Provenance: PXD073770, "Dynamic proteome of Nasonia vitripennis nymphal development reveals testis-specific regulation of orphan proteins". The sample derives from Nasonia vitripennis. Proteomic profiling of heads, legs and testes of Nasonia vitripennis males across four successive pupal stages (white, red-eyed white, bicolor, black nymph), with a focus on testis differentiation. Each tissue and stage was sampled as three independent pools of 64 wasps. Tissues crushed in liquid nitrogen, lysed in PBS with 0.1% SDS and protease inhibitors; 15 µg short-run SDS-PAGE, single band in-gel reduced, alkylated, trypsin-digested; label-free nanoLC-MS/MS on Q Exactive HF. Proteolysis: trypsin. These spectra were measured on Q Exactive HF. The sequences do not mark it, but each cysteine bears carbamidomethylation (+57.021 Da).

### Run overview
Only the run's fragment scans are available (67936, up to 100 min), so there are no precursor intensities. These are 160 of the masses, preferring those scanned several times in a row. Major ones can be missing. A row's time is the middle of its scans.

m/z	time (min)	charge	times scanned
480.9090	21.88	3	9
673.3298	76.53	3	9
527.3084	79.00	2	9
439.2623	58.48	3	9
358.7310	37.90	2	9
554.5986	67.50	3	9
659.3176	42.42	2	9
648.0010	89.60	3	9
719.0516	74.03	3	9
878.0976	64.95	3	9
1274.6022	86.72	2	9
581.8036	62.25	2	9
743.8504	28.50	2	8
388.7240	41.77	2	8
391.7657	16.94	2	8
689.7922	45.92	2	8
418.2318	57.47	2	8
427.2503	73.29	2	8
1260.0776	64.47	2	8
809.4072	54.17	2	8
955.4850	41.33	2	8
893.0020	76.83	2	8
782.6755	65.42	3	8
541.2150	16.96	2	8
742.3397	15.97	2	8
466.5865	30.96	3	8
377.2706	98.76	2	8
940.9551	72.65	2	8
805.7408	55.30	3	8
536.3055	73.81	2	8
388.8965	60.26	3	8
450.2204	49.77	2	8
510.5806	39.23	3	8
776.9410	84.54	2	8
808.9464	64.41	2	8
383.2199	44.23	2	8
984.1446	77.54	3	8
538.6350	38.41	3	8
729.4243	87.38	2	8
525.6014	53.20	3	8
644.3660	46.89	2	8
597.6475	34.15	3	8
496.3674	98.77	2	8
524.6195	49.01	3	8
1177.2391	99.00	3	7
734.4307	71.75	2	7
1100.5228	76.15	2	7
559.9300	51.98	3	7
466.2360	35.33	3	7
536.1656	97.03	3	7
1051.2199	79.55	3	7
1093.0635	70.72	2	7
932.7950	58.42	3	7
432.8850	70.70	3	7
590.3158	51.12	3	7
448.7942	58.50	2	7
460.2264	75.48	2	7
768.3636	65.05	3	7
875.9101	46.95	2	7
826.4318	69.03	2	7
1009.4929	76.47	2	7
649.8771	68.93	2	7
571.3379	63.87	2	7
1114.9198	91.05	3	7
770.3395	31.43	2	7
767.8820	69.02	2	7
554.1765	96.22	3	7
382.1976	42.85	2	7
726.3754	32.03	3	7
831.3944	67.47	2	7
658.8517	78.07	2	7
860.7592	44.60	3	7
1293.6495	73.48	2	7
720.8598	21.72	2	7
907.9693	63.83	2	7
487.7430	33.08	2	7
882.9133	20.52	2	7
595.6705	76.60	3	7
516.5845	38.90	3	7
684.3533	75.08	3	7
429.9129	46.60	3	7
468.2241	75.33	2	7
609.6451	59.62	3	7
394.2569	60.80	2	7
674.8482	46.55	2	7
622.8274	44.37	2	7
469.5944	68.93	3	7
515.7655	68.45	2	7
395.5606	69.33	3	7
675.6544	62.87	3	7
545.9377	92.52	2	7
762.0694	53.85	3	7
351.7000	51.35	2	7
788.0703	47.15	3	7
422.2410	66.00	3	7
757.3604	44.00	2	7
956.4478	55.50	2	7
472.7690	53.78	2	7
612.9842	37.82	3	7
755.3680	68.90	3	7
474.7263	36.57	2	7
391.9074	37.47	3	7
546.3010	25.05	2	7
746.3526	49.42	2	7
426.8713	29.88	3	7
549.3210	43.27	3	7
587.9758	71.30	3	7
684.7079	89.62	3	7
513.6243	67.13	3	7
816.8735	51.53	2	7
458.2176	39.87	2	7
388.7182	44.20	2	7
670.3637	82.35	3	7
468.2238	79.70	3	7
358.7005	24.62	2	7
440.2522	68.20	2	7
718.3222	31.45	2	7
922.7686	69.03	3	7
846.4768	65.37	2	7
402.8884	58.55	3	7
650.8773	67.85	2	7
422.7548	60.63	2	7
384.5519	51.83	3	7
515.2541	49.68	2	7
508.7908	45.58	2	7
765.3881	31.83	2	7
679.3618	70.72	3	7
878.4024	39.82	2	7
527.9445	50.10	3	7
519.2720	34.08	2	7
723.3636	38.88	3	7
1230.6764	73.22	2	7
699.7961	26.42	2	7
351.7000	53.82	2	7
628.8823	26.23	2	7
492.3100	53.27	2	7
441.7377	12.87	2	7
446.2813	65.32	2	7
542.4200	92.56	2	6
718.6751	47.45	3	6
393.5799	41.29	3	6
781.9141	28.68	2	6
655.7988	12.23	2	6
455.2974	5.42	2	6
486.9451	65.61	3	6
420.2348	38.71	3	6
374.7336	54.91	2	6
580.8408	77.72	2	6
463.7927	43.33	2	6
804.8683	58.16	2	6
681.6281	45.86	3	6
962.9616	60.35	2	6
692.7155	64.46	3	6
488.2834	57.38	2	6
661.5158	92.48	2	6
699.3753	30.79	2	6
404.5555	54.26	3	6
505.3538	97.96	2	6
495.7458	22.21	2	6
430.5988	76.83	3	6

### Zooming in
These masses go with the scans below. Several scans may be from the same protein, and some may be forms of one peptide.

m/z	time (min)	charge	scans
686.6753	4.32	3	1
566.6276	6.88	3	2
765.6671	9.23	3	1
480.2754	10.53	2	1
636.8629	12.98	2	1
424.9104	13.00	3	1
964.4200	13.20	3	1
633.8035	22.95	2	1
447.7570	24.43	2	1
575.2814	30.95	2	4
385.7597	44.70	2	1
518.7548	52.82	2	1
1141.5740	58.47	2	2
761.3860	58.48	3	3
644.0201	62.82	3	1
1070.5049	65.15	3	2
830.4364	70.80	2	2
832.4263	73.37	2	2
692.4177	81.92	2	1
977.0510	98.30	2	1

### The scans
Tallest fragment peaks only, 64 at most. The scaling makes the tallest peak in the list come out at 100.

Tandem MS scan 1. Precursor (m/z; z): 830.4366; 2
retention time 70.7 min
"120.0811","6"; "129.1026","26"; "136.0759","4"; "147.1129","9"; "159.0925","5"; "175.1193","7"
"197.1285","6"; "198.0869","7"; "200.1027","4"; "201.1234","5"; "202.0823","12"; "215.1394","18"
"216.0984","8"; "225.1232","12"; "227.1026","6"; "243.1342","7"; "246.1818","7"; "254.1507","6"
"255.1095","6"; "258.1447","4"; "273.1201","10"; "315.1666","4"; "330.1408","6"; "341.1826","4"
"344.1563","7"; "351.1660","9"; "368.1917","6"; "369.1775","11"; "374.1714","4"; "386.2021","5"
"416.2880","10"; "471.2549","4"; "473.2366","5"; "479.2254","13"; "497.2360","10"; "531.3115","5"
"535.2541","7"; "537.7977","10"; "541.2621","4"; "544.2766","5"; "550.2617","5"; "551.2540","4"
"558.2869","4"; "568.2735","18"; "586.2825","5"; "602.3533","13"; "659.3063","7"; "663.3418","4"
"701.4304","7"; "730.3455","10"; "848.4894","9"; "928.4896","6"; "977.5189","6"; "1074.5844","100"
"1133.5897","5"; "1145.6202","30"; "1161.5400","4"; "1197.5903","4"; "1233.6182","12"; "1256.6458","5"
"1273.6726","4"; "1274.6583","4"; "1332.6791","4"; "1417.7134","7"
What each peak is: 147.1129: y(1) +K, 246.1818: y(2) +V, 416.2880: y(4) +AV, 531.3115: y(5) +D, 602.3533: y(6) +A, 848.4894: y(8) +FV, 977.5189: y(9) +E, 1074.5844: y(10) +P, 537.7977: y(10) 2+, 1145.6202: y(11) +A, 1273.6726: y(12) +Q, 243.1342: b(2) +EL, 586.2825: b(6), 129.1026: y(1)-H2O, 1256.6458: y(12)-NH3, 225.1232: b(2)-H2O, 369.1775: b(4)-H2O, 497.2360: b(5)-H2O, 568.2735: b(6)-H2O, 215.1394: a(2), 558.2869: a(6), 198.0869: internal-SQ-H2O, 200.1027: internal-QA, 216.0984: internal-SQ, 227.1026: internal-PE, 255.1095: internal-GSQ-H2O, 258.1447: internal-LGS, 273.1201: internal-GSQ, 344.1563: internal-GSQA, 374.1714: internal-PEF, 386.2021: internal-LGSQ, 473.2366: internal-PEFV, 544.2766: internal-PEFVA, 659.3063: internal-PEFVAD, 120.0811: imm. F
Call: ELGSQAPEFVADAVVK
Match confidence: near certain
Other candidates: none found

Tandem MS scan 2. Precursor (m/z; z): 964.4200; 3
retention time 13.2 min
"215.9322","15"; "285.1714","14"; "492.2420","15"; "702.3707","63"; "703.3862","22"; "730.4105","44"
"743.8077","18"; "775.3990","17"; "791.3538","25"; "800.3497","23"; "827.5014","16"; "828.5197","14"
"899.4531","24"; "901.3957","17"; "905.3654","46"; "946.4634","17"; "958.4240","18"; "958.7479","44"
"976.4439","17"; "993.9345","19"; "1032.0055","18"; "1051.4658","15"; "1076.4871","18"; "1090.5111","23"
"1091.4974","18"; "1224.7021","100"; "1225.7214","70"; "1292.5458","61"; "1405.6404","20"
What each peak is: 492.2420: y(5), 791.3538: y(8) +GNQ, 976.4439: y(10) +NA, 1292.5458: y(13) +SDN, 1405.6404: y(14) +I, 993.9345: y(19) 2+, 1051.4658: y(20) 2+ +D, 905.3654: b(8), 743.8077: b(13) 2+, 800.3497: b(14) 2+ +I, 901.3957: b(16) 2+ +SD, 958.4240: b(17) 2+ +N, 958.7479: precursor-NH3 3+
Call: MDSNDKVDSHNDKISDNNAGNQSSGNK
Match confidence: very likely
Other candidates: none found

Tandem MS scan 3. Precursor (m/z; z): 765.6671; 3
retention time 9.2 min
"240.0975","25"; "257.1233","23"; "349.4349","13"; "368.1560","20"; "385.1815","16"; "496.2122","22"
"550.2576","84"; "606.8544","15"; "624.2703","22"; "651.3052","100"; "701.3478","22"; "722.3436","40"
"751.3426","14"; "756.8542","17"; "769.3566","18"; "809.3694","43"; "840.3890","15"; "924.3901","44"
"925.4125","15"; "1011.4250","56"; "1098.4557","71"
What each peak is: 550.2576: y(6), 651.3052: y(7) +T, 722.3436: y(8) +A, 809.3694: y(9) +S, 924.3901: y(10) +D, 1011.4250: y(11) +S, 1098.4557: y(12) +S, 257.1233: b(2) +QQ, 385.1815: b(3) +Q, 769.3566: b(6) +QQQ, 840.3890: b(7) +A, 240.0975: b(2)-NH3, 368.1560: b(3)-NH3, 496.2122: b(4)-NH3, 624.2703: b(5)-NH3, 751.3426: b(6)-H2O
Call: QQQQQQAGGNESSDSATGGSSSR
Match confidence: near certain
Other candidates: none found

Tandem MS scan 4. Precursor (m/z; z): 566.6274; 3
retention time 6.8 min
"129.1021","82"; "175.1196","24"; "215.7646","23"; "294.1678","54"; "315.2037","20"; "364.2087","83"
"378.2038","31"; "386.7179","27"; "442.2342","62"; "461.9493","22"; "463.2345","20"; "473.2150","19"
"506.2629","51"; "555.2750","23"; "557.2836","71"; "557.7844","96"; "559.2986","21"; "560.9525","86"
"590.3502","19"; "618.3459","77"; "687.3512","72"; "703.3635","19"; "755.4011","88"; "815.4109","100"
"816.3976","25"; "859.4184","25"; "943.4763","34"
What each peak is: 175.1196: y(1) +R, 559.2986: y(4) +QQQ, 687.3512: y(5) +Q, 815.4109: y(6) +Q, 943.4763: y(7) +Q, 294.1678: b(2) +HR, 618.3459: b(5) +PNI, 755.4011: b(6) +H, 378.2038: b(6) 2+, 442.2342: b(7) 2+ +Q, 506.2629: b(8) 2+ +Q, 590.3502: a(5), 560.9525: precursor-NH3 3+
Call: HRPNIHQQQQQQR
Match confidence: near certain
Other candidates: none found

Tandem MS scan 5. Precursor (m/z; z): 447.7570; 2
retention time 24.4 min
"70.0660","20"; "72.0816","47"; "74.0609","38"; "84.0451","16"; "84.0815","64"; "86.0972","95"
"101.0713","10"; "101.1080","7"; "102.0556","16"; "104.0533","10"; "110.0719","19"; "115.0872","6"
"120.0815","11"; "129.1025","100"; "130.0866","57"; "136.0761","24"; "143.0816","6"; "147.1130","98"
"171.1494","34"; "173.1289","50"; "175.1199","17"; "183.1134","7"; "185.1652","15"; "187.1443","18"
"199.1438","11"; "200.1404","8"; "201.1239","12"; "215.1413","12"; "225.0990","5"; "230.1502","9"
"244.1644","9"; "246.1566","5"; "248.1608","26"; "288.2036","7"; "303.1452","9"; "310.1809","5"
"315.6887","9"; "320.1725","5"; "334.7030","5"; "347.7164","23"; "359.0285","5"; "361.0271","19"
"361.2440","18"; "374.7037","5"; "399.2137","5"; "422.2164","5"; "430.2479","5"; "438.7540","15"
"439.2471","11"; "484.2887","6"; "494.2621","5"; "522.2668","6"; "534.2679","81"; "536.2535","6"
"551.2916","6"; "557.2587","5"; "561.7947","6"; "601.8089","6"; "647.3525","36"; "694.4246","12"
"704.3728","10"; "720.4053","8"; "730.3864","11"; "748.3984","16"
What each peak is: 147.1130: y(1) +K, 248.1608: y(2) +T, 361.2440: y(3) +L, 320.1725: b(2) +YR, 534.2679: b(4) +VD, 647.3525: b(5) +L, 748.3984: b(6) +T, 374.7037: b(6) 2+, 129.1025: y(1)-H2O, 130.0866: y(1)-NH3, 230.1502: y(2)-H2O, 303.1452: b(2)-NH3, 730.3864: b(6)-H2O, 720.4053: a(6), 438.7540: precursor-H2O 2+, 439.2471: precursor-NH3 2+, 187.1443: internal-LT-CO, 215.1413: internal-LT, 484.2887: internal-RVDL, 72.0816: imm. V, 74.0609: imm. T, 84.0815: imm. K-NH3, 86.0972: imm. L/I, 101.1080: imm. K, 136.0761: imm. Y
Call: YRVDLTK
Match confidence: near certain
Other candidates: none found

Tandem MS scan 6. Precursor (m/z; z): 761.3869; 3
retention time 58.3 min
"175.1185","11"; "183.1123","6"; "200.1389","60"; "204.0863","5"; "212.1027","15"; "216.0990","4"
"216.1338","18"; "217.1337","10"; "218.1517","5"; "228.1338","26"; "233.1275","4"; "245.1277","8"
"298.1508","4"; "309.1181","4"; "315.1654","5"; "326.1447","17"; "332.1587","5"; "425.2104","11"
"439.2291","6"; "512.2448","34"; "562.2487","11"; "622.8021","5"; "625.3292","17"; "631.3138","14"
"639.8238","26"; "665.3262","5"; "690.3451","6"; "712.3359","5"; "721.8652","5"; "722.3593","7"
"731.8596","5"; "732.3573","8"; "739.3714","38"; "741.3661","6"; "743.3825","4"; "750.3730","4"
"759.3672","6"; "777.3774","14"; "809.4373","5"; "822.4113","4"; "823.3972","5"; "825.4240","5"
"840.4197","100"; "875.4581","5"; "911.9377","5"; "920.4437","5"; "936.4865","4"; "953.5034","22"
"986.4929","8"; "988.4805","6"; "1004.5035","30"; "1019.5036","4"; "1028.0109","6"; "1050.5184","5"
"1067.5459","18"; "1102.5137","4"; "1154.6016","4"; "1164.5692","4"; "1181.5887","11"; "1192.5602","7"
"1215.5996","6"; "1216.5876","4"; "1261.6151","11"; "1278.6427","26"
What each peak is: 175.1185: y(1) +R, 425.2104: y(3) +SY, 512.2448: y(4) +S, 625.3292: y(5) +L, 739.3714: y(6) +N, 840.4197: y(7) +T, 953.5034: y(8) +L, 1067.5459: y(9) +N, 1181.5887: y(10) +N, 1278.6427: y(11) +P, 639.8238: y(11) 2+, 920.4437: y(16) 2+, 1028.0109: y(18) 2+ +SK, 228.1338: b(2) +NI, 315.1654: b(3) +S, 875.4581: b(8), 1004.5035: b(9) +E, 1215.5996: b(11) +PN, 665.3262: b(12) 2+ +N, 721.8652: b(13) 2+ +L, 822.4113: y(7)-H2O, 823.3972: y(7)-NH3, 1050.5184: y(9)-NH3, 1164.5692: y(10)-NH3, 1261.6151: y(11)-NH3, 631.3138: y(11)-NH3 2+, 911.9377: y(16)-NH3 2+, 1019.5036: y(18)-NH3 2+, 986.4929: b(9)-H2O, 200.1389: a(2), 212.1027: internal-PN, 216.0990: internal-TN, 216.1338: internal-SK, 217.1337: internal-PF-CO, 245.1277: internal-PF, 326.1447: internal-PNN, 332.1587: internal-PFS, 439.2291: internal-PNNL, 562.2487: internal-PFSTE
Call: NISKPFSTEPNNLTNLSSYR
Match confidence: near certain
Other candidates: none found

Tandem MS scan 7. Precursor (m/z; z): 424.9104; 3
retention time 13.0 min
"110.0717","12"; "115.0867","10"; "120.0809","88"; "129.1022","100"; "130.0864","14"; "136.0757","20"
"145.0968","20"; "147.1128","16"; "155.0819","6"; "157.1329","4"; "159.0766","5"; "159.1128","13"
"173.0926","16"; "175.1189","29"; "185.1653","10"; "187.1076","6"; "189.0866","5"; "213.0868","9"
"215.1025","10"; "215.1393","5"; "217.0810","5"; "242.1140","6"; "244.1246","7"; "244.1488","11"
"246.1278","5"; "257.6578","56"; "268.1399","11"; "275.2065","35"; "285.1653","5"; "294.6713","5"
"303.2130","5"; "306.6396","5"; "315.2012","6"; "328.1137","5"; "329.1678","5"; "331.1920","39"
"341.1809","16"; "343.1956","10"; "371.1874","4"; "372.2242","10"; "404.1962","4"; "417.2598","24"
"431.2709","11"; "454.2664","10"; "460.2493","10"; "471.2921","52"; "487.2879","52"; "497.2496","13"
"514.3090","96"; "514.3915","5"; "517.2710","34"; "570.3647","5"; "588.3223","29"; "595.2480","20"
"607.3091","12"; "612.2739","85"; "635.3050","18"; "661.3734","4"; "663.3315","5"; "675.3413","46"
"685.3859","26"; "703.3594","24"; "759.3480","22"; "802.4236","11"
What each peak is: 147.1128: y(1) +K, 275.2065: y(2) +K, 487.2879: y(4) +PD, 244.1488: y(4) 2+, 294.6713: y(5) 2+ +T, 703.3594: y(6) +D, 802.4236: y(7) +V, 315.2012: b(3) +KSV, 372.2242: b(4) +G, 471.2921: b(5) +V, 570.3647: b(6) +V, 685.3859: b(7) +D, 343.1956: b(7) 2+, 129.1022: y(1)-H2O, 130.0864: y(1)-NH3, 187.1076: y(3)-NH3 2+, 454.2664: b(5)-NH3, 341.1809: internal-PDK
Call: KSVGVVDTPDKK
Match confidence: near certain
Other candidates: none found
Looks chimeric with: QRPDDFPNKR, charge 3, m/z 424.89; its peaks: 175.1189: y(1), 285.1653: b(2), 303.2130: y(2), 417.2598: y(3), 497.2496: b(4), 514.3090: y(4), 612.2739: b(5), 661.3734: y(5)

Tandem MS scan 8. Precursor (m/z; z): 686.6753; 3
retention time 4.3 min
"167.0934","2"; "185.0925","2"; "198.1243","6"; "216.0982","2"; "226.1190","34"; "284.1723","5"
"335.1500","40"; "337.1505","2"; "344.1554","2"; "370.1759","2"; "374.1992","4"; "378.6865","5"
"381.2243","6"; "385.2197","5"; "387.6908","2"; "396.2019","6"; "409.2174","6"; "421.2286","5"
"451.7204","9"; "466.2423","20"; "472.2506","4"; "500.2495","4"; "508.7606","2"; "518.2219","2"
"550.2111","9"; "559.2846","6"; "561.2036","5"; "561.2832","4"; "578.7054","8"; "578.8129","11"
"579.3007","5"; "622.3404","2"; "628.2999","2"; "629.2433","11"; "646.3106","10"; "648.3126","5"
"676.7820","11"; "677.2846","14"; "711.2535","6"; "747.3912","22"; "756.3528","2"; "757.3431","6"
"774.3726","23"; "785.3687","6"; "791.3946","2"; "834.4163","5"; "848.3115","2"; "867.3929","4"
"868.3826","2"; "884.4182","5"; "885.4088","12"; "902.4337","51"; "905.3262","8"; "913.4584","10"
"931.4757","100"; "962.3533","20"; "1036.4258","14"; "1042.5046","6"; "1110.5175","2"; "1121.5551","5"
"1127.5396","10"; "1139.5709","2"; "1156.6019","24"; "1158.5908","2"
What each peak is: 284.1723: y(2) +HK, 421.2286: y(3) +H, 747.3912: y(6) +PTQ, 374.1992: y(6) 2+, 834.4163: y(7) +S, 931.4757: y(8) +P, 466.2423: y(8) 2+, 385.2197: b(3) +KQQ, 472.2506: b(4) +S, 559.2846: b(5) +S, 646.3106: b(6) +S, 774.3726: b(7) +Q, 387.6908: b(7) 2+, 902.4337: b(8) +Q, 451.7204: b(8) 2+, 500.2495: b(9) 2+ +P, 1127.5396: b(10) +Q, 913.4584: y(8)-H2O, 1042.5046: y(9)-NH3, 1139.5709: y(10)-NH3, 785.3687: y(14)-NH3 2+, 628.2999: b(6)-H2O, 757.3431: b(7)-NH3, 378.6865: b(7)-H2O 2+, 884.4182: b(8)-H2O, 885.4088: b(8)-NH3, 1110.5175: b(10)-NH3, 185.0925: internal-PS, 198.1243: internal-QP-CO, 216.0982: internal-QS, 226.1190: internal-QP, 344.1554: internal-QQS, 648.3126: internal-PSPTQH
Call: KQQSSSQQPQPSPTQHHK
Match confidence: near certain
Other candidates: none found

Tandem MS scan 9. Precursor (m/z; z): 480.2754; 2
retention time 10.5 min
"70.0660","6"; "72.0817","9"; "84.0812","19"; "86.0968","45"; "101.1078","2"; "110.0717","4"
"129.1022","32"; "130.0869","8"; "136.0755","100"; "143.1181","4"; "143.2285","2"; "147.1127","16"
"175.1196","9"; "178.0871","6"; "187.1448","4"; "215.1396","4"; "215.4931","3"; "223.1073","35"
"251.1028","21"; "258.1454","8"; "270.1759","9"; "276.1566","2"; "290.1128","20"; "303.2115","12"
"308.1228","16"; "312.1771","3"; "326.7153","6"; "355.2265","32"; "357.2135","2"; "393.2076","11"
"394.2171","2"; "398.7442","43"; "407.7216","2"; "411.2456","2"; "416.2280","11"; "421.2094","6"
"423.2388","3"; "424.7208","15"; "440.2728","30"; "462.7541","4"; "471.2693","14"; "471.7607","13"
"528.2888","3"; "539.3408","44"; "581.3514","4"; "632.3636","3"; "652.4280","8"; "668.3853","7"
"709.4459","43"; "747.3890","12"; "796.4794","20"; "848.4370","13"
What each peak is: 147.1127: y(1) +K, 303.2115: y(2) +R, 440.2728: y(3) +H, 539.3408: y(4) +V, 270.1759: y(4) 2+, 652.4280: y(5) +L, 326.7153: y(5) 2+, 709.4459: y(6) +G, 355.2265: y(6) 2+, 796.4794: y(7) +S, 398.7442: y(7) 2+, 251.1028: b(2) +YS, 308.1228: b(3) +G, 421.2094: b(4) +L, 129.1022: y(1)-H2O, 130.0869: y(1)-NH3, 290.1128: b(3)-H2O, 223.1073: a(2), 471.2693: precursor-H2O 2+, 471.7607: precursor-NH3 2+, 258.1454: internal-SGL, 357.2135: internal-SGLV, 72.0817: imm. V, 84.0812: imm. K-NH3, 86.0968: imm. L/I, 101.1078: imm. K, 110.0717: imm. H, 136.0755: imm. Y
Call: YSGLVHRK
Match confidence: near certain
Other candidates: none found

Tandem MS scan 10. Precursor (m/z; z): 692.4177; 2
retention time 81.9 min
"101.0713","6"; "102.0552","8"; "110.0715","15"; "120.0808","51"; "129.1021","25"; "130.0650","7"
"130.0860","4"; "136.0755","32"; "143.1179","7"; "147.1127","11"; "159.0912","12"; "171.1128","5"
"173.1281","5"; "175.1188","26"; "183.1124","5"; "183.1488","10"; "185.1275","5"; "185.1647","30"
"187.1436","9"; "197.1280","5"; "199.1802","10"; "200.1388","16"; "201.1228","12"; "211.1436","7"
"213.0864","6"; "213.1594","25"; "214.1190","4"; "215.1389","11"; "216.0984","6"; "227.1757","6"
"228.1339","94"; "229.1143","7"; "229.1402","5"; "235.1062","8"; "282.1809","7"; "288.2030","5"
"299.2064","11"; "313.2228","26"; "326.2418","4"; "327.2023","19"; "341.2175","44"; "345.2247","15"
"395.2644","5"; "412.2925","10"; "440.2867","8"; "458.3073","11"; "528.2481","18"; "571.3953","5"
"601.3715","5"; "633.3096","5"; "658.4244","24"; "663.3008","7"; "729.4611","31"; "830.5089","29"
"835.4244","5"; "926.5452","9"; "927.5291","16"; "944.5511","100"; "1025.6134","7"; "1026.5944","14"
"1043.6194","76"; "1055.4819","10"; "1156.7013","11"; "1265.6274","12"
What each peak is: 175.1188: y(1) +R, 288.2030: y(2) +L, 345.2247: y(3) +G, 458.3073: y(4) +L, 571.3953: y(5) +I, 658.4244: y(6) +S, 729.4611: y(7) +A, 830.5089: y(8) +T, 944.5511: y(9) +N, 1043.6194: y(10) +V, 1156.7013: y(11) +I, 228.1339: b(3) +GGI, 341.2175: b(4) +I, 440.2867: b(5) +V, 927.5291: y(9)-NH3, 1025.6134: y(10)-H2O, 1026.5944: y(10)-NH3, 200.1388: a(3), 313.2228: a(4), 412.2925: a(5), 143.1179: internal-GI-CO, 171.1128: internal-GI, 173.1281: internal-SI-CO, 183.1124: internal-SI-H2O, 185.1647: internal-IV-CO, 199.1802: internal-II-CO, 201.1228: internal-SI, 213.1594: internal-IV, 214.1190: internal-VN, 216.0984: internal-NT, 227.1757: internal-II, 326.2418: internal-IIV, 327.2023: internal-IVN
Call: GGIIVNTASILGLR
Match confidence: near certain
Other candidates: none found

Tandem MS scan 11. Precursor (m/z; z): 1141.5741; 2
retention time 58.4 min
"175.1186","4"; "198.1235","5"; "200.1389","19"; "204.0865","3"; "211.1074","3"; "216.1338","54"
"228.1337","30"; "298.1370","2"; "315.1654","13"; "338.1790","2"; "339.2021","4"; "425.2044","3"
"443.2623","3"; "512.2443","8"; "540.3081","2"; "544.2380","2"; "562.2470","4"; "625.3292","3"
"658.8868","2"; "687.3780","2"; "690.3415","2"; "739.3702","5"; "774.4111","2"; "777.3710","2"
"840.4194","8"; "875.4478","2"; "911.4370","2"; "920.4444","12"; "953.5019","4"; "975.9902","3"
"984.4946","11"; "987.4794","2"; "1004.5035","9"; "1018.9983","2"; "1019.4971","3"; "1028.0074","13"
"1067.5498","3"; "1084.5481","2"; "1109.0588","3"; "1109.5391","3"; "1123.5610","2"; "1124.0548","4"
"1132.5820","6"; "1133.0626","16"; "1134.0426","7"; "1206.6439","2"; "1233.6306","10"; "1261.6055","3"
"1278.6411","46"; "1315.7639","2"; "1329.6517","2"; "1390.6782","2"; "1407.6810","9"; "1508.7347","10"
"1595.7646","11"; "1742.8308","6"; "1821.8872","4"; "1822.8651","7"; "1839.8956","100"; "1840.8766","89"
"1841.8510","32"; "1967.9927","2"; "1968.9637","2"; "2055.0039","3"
Same neutral mass as scan 6, in a different charge state and at about the same time. Shared peaks include scan 6's y(5), y(6), y(7), y(8), y(9), y(11), y(16) 2+ and y(18) 2+.
What each peak is: 175.1186: y(1) +R, 338.1790: y(2) +Y, 512.2443: y(4) +SS, 625.3292: y(5) +L, 739.3702: y(6) +N, 840.4194: y(7) +T, 953.5019: y(8) +L, 1067.5498: y(9) +N, 1278.6411: y(11) +PN, 1407.6810: y(12) +E, 1508.7347: y(13) +T, 1595.7646: y(14) +S, 1742.8308: y(15) +F, 1839.8956: y(16) +P, 920.4444: y(16) 2+, 1967.9927: y(17) +K, 984.4946: y(17) 2+, 2055.0039: y(18) +S, 1028.0074: y(18) 2+, 1084.5481: y(19) 2+ +I, 228.1337: b(2) +NI, 315.1654: b(3) +S, 443.2623: b(4) +K, 540.3081: b(5) +P, 687.3780: b(6) +F, 774.4111: b(7) +S, 1004.5035: b(9) +TE, 1329.6517: b(12) +PNN, 1261.6055: y(11)-NH3, 1821.8872: y(16)-H2O, 1822.8651: y(16)-NH3, 911.4370: y(16)-H2O 2+, 975.9902: y(17)-NH3 2+, 1018.9983: y(18)-H2O 2+, 1019.4971: y(18)-NH3 2+, 211.1074: b(2)-NH3, 298.1370: b(3)-NH3, 987.4794: b(9)-NH3, 200.1389: a(2), 1133.0626: precursor-NH3 2+, 198.1235: internal-SK-H2O, 216.1338: internal-SK, 562.2470: internal-PFSTE
Call: NISKPFSTEPNNLTNLSSYR
Match confidence: near certain
Other candidates: none found

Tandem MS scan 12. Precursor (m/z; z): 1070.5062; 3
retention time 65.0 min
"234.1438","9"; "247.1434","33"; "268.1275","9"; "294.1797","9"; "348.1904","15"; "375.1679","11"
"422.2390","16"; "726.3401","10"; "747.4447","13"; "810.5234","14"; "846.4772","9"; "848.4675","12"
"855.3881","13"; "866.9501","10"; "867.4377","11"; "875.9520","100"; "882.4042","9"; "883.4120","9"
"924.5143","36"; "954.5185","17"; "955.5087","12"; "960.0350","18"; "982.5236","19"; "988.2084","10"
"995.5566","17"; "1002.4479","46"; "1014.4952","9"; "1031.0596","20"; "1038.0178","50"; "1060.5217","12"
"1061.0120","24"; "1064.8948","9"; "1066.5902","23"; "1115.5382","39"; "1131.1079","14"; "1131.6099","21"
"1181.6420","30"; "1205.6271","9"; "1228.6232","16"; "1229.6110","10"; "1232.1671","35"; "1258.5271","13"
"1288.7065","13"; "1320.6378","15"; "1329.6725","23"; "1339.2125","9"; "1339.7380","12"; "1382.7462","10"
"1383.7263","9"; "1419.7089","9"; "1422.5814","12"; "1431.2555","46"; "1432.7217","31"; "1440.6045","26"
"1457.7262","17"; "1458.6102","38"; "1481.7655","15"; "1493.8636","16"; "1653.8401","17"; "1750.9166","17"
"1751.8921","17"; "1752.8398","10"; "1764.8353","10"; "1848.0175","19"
What each peak is: 234.1438: y(2) +SK, 726.3401: y(6), 855.3881: y(7) +E, 1002.4479: y(8) +F, 1115.5382: y(9) +I, 1228.6232: y(10) +L, 1329.6725: y(11) +T, 1457.7262: y(12) +Q, 1653.8401: y(14) +PV, 1750.9166: y(15) +P, 875.9520: y(15) 2+, 1458.6102: b(16), 866.9501: y(15)-H2O 2+, 867.4377: y(15)-NH3 2+, 1440.6045: b(16)-H2O, 294.1797: internal-PPV, 422.2390: internal-PPVQ
Call: EAGGPGQDKGGQDSSSPPVQTLIFENTNYSK as its M+1 isotope
Match confidence: very likely
Other candidates: none found

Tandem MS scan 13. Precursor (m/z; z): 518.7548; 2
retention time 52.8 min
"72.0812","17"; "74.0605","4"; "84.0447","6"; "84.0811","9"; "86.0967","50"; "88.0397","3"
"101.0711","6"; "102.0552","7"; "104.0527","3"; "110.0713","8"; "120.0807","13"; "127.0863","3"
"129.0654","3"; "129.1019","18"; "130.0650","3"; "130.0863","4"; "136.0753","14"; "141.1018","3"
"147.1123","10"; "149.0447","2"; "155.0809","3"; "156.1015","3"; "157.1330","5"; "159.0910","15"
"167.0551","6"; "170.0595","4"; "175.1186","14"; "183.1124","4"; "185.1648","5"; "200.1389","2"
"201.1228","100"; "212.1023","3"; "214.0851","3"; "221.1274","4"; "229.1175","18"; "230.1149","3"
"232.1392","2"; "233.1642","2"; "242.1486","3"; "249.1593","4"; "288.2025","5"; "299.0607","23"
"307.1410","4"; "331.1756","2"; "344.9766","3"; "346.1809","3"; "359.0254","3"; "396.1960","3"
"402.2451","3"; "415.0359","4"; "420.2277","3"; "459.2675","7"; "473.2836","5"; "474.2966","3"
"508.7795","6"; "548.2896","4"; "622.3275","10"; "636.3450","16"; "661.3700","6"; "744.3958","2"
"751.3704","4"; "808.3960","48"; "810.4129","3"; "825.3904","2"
What each peak is: 175.1186: y(1) +R, 288.2025: y(2) +L, 402.2451: y(3) +N, 473.2836: y(4) +A, 636.3450: y(5) +Y, 751.3704: y(6) +D, 808.3960: y(7) +G, 229.1175: b(2) +DI, 88.0397: a(1), 201.1228: a(2), 86.0967: imm. L/I, 136.0753: imm. Y
Call: DIGDYANLR
Match confidence: near certain
Other candidates: none found

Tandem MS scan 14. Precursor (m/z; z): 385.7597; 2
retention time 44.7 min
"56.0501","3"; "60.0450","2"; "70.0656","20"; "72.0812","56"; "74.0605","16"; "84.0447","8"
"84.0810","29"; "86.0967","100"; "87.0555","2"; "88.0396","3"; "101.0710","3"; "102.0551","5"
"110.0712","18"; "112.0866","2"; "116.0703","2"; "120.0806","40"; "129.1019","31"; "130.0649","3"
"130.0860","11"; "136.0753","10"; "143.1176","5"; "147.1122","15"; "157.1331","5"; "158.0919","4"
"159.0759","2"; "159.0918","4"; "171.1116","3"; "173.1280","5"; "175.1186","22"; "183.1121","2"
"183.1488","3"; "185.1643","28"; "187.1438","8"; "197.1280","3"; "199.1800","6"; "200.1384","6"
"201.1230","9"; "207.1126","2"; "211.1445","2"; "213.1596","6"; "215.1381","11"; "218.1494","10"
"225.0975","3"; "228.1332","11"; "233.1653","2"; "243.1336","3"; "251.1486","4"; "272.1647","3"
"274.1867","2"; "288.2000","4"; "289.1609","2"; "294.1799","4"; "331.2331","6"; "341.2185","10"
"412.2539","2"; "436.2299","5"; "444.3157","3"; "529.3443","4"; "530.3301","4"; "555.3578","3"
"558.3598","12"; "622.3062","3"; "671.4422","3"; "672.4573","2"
What each peak is: 147.1122: y(1) +K, 218.1494: y(2) +A, 331.2331: y(3) +I, 444.3157: y(4) +L, 558.3598: y(5) +N, 671.4422: y(6) +L, 213.1596: b(2) +VL, 129.1019: y(1)-H2O, 130.0860: y(1)-NH3, 200.1384: y(2)-H2O, 201.1230: y(2)-NH3, 185.1643: a(2), 228.1332: internal-LN, 341.2185: internal-LNL, 412.2539: internal-NLIA, 72.0812: imm. V, 84.0810: imm. K-NH3, 86.0967: imm. L/I, 87.0555: imm. N
Call: VLNLIAK
Match confidence: near certain
Other candidates: none found

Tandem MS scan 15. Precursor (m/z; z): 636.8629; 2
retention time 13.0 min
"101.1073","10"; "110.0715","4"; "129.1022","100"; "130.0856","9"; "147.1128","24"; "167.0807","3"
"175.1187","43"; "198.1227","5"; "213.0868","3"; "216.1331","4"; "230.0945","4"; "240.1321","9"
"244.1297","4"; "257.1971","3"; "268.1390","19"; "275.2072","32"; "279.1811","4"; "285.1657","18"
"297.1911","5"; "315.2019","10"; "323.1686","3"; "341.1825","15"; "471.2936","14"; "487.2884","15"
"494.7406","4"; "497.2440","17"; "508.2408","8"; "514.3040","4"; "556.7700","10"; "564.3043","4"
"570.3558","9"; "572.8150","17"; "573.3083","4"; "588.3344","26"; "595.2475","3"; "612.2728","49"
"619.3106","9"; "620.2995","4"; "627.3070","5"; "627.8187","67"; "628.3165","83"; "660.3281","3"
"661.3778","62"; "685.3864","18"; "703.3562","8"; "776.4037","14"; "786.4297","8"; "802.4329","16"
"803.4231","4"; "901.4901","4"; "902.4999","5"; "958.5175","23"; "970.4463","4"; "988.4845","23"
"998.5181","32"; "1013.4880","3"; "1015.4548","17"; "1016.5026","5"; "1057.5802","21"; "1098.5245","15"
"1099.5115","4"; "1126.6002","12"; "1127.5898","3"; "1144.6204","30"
Same neutral mass as scan 7, in a different charge state and at about the same time. Recurring here: that scan's b(5), b(6), b(7), y(1), y(2), y(4), y(6) and y(7).
What each peak is: 147.1128: y(1) +K, 275.2072: y(2) +K, 487.2884: y(4) +PD, 588.3344: y(5) +T, 703.3562: y(6) +D, 802.4329: y(7) +V, 901.4901: y(8) +V, 958.5175: y(9) +G, 1057.5802: y(10) +V, 1144.6204: y(11) +S, 572.8150: y(11) 2+, 216.1331: b(2) +KS, 315.2019: b(3) +V, 471.2936: b(5) +GV, 570.3558: b(6) +V, 685.3864: b(7) +D, 786.4297: b(8) +T, 998.5181: b(10) +PD, 1126.6002: b(11) +K, 129.1022: y(1)-H2O, 130.0856: y(1)-NH3, 257.1971: y(2)-H2O, 1127.5898: y(11)-NH3, 564.3043: y(11)-NH3 2+, 198.1227: b(2)-H2O, 297.1911: b(3)-H2O, 101.1073: a(1), 244.1297: internal-SVG, 341.1825: internal-PDK, 902.4999: y(8) 13C
Call: KSVGVVDTPDKK
Match confidence: near certain
Other candidates: none found
Looks chimeric with: QRPDDFPNKR, charge 2, m/z 636.83; its peaks: 175.1187: y(1), 285.1657: b(2), 497.2440: b(4), 612.2728: b(5), 661.3778: y(5), 776.4037: y(6), 988.4845: y(8), 1098.5245: b(9)

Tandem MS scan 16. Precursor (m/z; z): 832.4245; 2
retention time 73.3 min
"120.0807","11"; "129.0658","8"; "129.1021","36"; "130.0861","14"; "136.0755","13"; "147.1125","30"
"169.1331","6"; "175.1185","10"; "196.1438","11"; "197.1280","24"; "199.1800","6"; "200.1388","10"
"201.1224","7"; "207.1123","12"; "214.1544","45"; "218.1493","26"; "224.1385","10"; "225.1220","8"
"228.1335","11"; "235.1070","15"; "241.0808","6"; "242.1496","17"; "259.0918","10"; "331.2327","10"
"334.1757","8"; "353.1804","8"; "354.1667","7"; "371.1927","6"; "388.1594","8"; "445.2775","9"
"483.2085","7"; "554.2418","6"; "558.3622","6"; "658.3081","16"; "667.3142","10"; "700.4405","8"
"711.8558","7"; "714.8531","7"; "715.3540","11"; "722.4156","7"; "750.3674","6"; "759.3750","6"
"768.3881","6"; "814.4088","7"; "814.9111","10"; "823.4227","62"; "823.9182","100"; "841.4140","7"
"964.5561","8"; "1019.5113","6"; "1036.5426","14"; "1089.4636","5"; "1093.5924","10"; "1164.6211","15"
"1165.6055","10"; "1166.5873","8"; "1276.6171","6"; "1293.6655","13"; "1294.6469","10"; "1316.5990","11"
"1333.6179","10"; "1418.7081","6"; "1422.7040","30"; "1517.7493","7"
What each peak is: 147.1125: y(1) +K, 218.1493: y(2) +A, 331.2327: y(3) +L, 445.2775: y(4) +N, 558.3622: y(5) +L, 1333.6179: b(11), 1517.7493: b(13) +LA, 129.1021: y(1)-H2O, 130.0861: y(1)-NH3, 200.1388: y(2)-H2O, 201.1224: y(2)-NH3, 225.1220: b(2)-H2O, 1316.5990: b(11)-NH3, 823.4227: precursor-H2O 2+, 823.9182: precursor-NH3 2+, 136.0755: imm. Y
Call: IEIEEYEEALNLAK
Match confidence: very likely
Other candidates: none found

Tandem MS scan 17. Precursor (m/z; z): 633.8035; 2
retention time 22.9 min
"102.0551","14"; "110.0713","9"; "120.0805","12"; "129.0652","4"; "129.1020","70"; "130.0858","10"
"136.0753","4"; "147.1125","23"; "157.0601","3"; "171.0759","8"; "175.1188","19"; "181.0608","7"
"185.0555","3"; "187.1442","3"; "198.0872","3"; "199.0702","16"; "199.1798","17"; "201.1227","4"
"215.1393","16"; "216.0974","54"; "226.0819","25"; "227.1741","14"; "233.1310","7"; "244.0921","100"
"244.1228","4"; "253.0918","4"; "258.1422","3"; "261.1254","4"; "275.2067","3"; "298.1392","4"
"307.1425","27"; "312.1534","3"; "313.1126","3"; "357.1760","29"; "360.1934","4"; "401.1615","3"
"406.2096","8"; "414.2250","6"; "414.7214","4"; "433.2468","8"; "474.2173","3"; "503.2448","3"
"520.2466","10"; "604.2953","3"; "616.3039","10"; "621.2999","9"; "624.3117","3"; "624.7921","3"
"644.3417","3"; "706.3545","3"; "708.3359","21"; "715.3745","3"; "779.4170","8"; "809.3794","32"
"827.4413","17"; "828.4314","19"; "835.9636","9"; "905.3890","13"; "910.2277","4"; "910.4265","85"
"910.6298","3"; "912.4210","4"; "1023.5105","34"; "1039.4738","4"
What each peak is: 147.1125: y(1) +K, 307.1425: y(2) +C, 406.2096: y(3) +V, 621.2999: y(5) +TN, 708.3359: y(6) +S, 809.3794: y(7) +T, 910.4265: y(8) +T, 1023.5105: y(9) +I, 244.0921: b(2) +NE, 357.1760: b(3) +I, 129.1020: y(1)-H2O, 130.0858: y(1)-NH3, 226.0819: b(2)-H2O, 216.0974: a(2), 624.7921: precursor-H2O 2+, 187.1442: internal-IT-CO, 215.1393: internal-IT, 102.0551: imm. E
Call: NEITTSTNVCK
Match confidence: near certain
Other candidates: none found

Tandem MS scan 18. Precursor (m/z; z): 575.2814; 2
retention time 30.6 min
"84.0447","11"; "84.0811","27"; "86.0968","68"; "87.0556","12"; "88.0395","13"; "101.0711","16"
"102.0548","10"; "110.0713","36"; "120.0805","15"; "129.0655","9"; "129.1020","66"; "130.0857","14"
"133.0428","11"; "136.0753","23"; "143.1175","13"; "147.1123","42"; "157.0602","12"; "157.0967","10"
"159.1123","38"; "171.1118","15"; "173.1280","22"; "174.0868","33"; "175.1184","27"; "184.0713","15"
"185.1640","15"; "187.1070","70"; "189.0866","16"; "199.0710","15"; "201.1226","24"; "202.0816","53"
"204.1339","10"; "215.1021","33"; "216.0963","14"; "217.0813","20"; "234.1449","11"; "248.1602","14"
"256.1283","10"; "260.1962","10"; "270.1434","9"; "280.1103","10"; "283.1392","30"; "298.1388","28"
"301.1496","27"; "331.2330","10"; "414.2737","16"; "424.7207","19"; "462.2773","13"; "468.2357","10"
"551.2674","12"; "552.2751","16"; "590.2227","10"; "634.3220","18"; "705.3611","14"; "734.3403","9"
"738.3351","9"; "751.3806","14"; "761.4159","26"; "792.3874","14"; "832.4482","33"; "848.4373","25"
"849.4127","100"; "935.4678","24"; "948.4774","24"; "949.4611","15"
What each peak is: 147.1123: y(1) +K, 260.1962: y(2) +I, 331.2330: y(3) +A, 462.2773: y(4) +M, 634.3220: y(6) +GD, 705.3611: y(7) +A, 792.3874: y(8) +S, 849.4127: y(9) +G, 948.4774: y(10) +V, 202.0816: b(2) +NS, 301.1496: b(3) +V, 129.1020: y(1)-H2O, 130.0857: y(1)-NH3, 184.0713: b(2)-H2O, 283.1392: b(3)-H2O, 87.0556: a(1), 174.0868: a(2), 216.0963: internal-GSA, 84.0811: imm. K-NH3, 86.0968: imm. L/I, 88.0395: imm. D
Call: NSVGSAGDMAIK
Match confidence: near certain
Other candidates: none found

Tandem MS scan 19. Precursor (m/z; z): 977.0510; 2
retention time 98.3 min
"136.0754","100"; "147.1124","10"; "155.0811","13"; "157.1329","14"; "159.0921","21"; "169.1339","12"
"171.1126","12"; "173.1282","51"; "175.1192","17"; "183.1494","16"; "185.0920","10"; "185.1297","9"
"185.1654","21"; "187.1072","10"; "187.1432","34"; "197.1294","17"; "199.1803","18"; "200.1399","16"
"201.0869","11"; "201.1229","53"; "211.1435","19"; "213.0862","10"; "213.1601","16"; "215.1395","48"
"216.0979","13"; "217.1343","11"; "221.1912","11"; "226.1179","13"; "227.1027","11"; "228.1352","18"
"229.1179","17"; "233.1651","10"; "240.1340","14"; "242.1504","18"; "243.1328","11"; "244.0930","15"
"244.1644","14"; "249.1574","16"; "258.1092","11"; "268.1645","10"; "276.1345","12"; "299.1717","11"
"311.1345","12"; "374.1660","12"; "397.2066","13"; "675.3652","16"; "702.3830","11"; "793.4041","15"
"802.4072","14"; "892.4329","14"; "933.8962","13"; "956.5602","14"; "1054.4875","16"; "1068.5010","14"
What each peak is: nothing assigned
Call: not identified

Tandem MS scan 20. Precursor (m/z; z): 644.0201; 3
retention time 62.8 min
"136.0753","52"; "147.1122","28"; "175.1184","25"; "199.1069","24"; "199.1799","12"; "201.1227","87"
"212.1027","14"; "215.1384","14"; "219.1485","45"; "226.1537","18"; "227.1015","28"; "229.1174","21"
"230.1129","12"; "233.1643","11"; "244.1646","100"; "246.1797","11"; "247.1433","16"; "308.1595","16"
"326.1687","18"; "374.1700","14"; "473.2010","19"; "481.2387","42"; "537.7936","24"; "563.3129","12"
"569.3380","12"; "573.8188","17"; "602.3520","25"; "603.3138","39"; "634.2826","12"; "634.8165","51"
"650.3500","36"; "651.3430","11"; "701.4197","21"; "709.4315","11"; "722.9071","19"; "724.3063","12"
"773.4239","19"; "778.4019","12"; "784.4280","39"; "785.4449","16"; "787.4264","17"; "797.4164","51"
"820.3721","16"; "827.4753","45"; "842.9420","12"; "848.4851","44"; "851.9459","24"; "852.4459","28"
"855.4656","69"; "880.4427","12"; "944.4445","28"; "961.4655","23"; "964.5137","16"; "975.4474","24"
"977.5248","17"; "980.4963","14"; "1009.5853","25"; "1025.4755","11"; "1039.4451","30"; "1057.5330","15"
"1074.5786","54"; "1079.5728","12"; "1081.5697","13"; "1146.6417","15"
What each peak is: 147.1122: y(1) +K, 246.1797: y(2) +V, 602.3520: y(6), 701.4197: y(7) +V, 848.4851: y(8) +F, 977.5248: y(9) +E, 1074.5786: y(10) +P, 537.7936: y(10) 2+, 569.3380: b(5), 784.4280: b(7) +SQ, 855.4656: b(8) +A, 1081.5697: b(10) +PE, 827.4753: a(8), 374.1700: internal-PEF
Call: LRELGSQAPEFVADAVVK as its M+1 isotope
Match confidence: near certain
Other candidates: none found

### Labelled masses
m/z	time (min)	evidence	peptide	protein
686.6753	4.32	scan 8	KQQSSSQQPQPSPTQHHK	BAT2 N-terminal domain-containing protein (A0A7M7IUA9)
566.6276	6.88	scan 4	HRPNIHQQQQQQR	BAT2 N-terminal domain-containing protein (A0A7M7IUA9)
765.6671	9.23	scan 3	QQQQQQAGGNESSDSATGGSSSR	BAT2 N-terminal domain-containing protein (A0A7M7IUA9)
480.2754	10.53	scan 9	YSGLVHRK	Large ribosomal subunit protein eL28 (A0A7M7T695)
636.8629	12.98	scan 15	KSVGVVDTPDKK	Large ribosomal subunit protein eL28 (A0A7M7T695)
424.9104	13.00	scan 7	KSVGVVDTPDKK	Large ribosomal subunit protein eL28 (A0A7M7T695)
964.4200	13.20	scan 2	MDSNDKVDSHNDKISDNNAGNQSSGNK	BAT2 N-terminal domain-containing protein (A0A7M7IUA9)
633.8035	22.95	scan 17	NEITTSTNVCK	BAT2 N-terminal domain-containing protein (A0A7M7IUA9)
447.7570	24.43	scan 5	YRVDLTK	Large ribosomal subunit protein eL28 (A0A7M7T695)
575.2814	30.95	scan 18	NSVGSAGDMAIK	BAT2 N-terminal domain-containing protein (A0A7M7IUA9)
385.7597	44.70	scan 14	VLNLIAK	Neuroblastoma-amplified sequence (A0A7M7LQ89)
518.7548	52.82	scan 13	DIGDYANLR	Uncharacterized protein (A0A7M7PW38)
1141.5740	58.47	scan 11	NISKPFSTEPNNLTNLSSYR	Large ribosomal subunit protein eL28 (A0A7M7T695)
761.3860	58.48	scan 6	NISKPFSTEPNNLTNLSSYR	Large ribosomal subunit protein eL28 (A0A7M7T695)
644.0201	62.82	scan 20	LRELGSQAPEFVADAVVK as its M+1 isotope	Uncharacterized protein (A0A7M7PW38)
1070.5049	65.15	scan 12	EAGGPGQDKGGQDSSSPPVQTLIFENTNYSK as its M+1 isotope	BAT2 N-terminal domain-containing protein (A0A7M7IUA9)
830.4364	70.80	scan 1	ELGSQAPEFVADAVVK	Uncharacterized protein (A0A7M7PW38)
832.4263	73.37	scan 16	IEIEEYEEALNLAK	Neuroblastoma-amplified sequence (A0A7M7LQ89)
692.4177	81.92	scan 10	GGIIVNTASILGLR	Uncharacterized protein (A0A7M7PW38)
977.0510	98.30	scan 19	unassigned	-

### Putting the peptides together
- Scans 1, 10, 13 and 20: 4 peptides of Uncharacterized protein (A0A7M7PW38). These scans cover residues 130-143, 207-224 and 248-256 of its 261 residues.
- Scans 2, 3, 4, 8, 12, 17 and 18: 7 peptides of BAT2 N-terminal domain-containing protein (A0A7M7IUA9). These scans cover residues 2007-2029, 2098-2128, 2132-2143, 2321-2331, 2736-2753, 2840-2852 and 2869-2895 of its 2914 residues.
- Scans 5, 6, 7, 9, 11 and 15: 4 peptides of Large ribosomal subunit protein eL28 (A0A7M7T695). These scans cover residues 22-60 and 104-110 of its 138 residues.
- Scans 14 and 16: 2 peptides of Neuroblastoma-amplified sequence (A0A7M7LQ89). These scans cover residues 516-529 and 1233-1239 of its 2069 residues.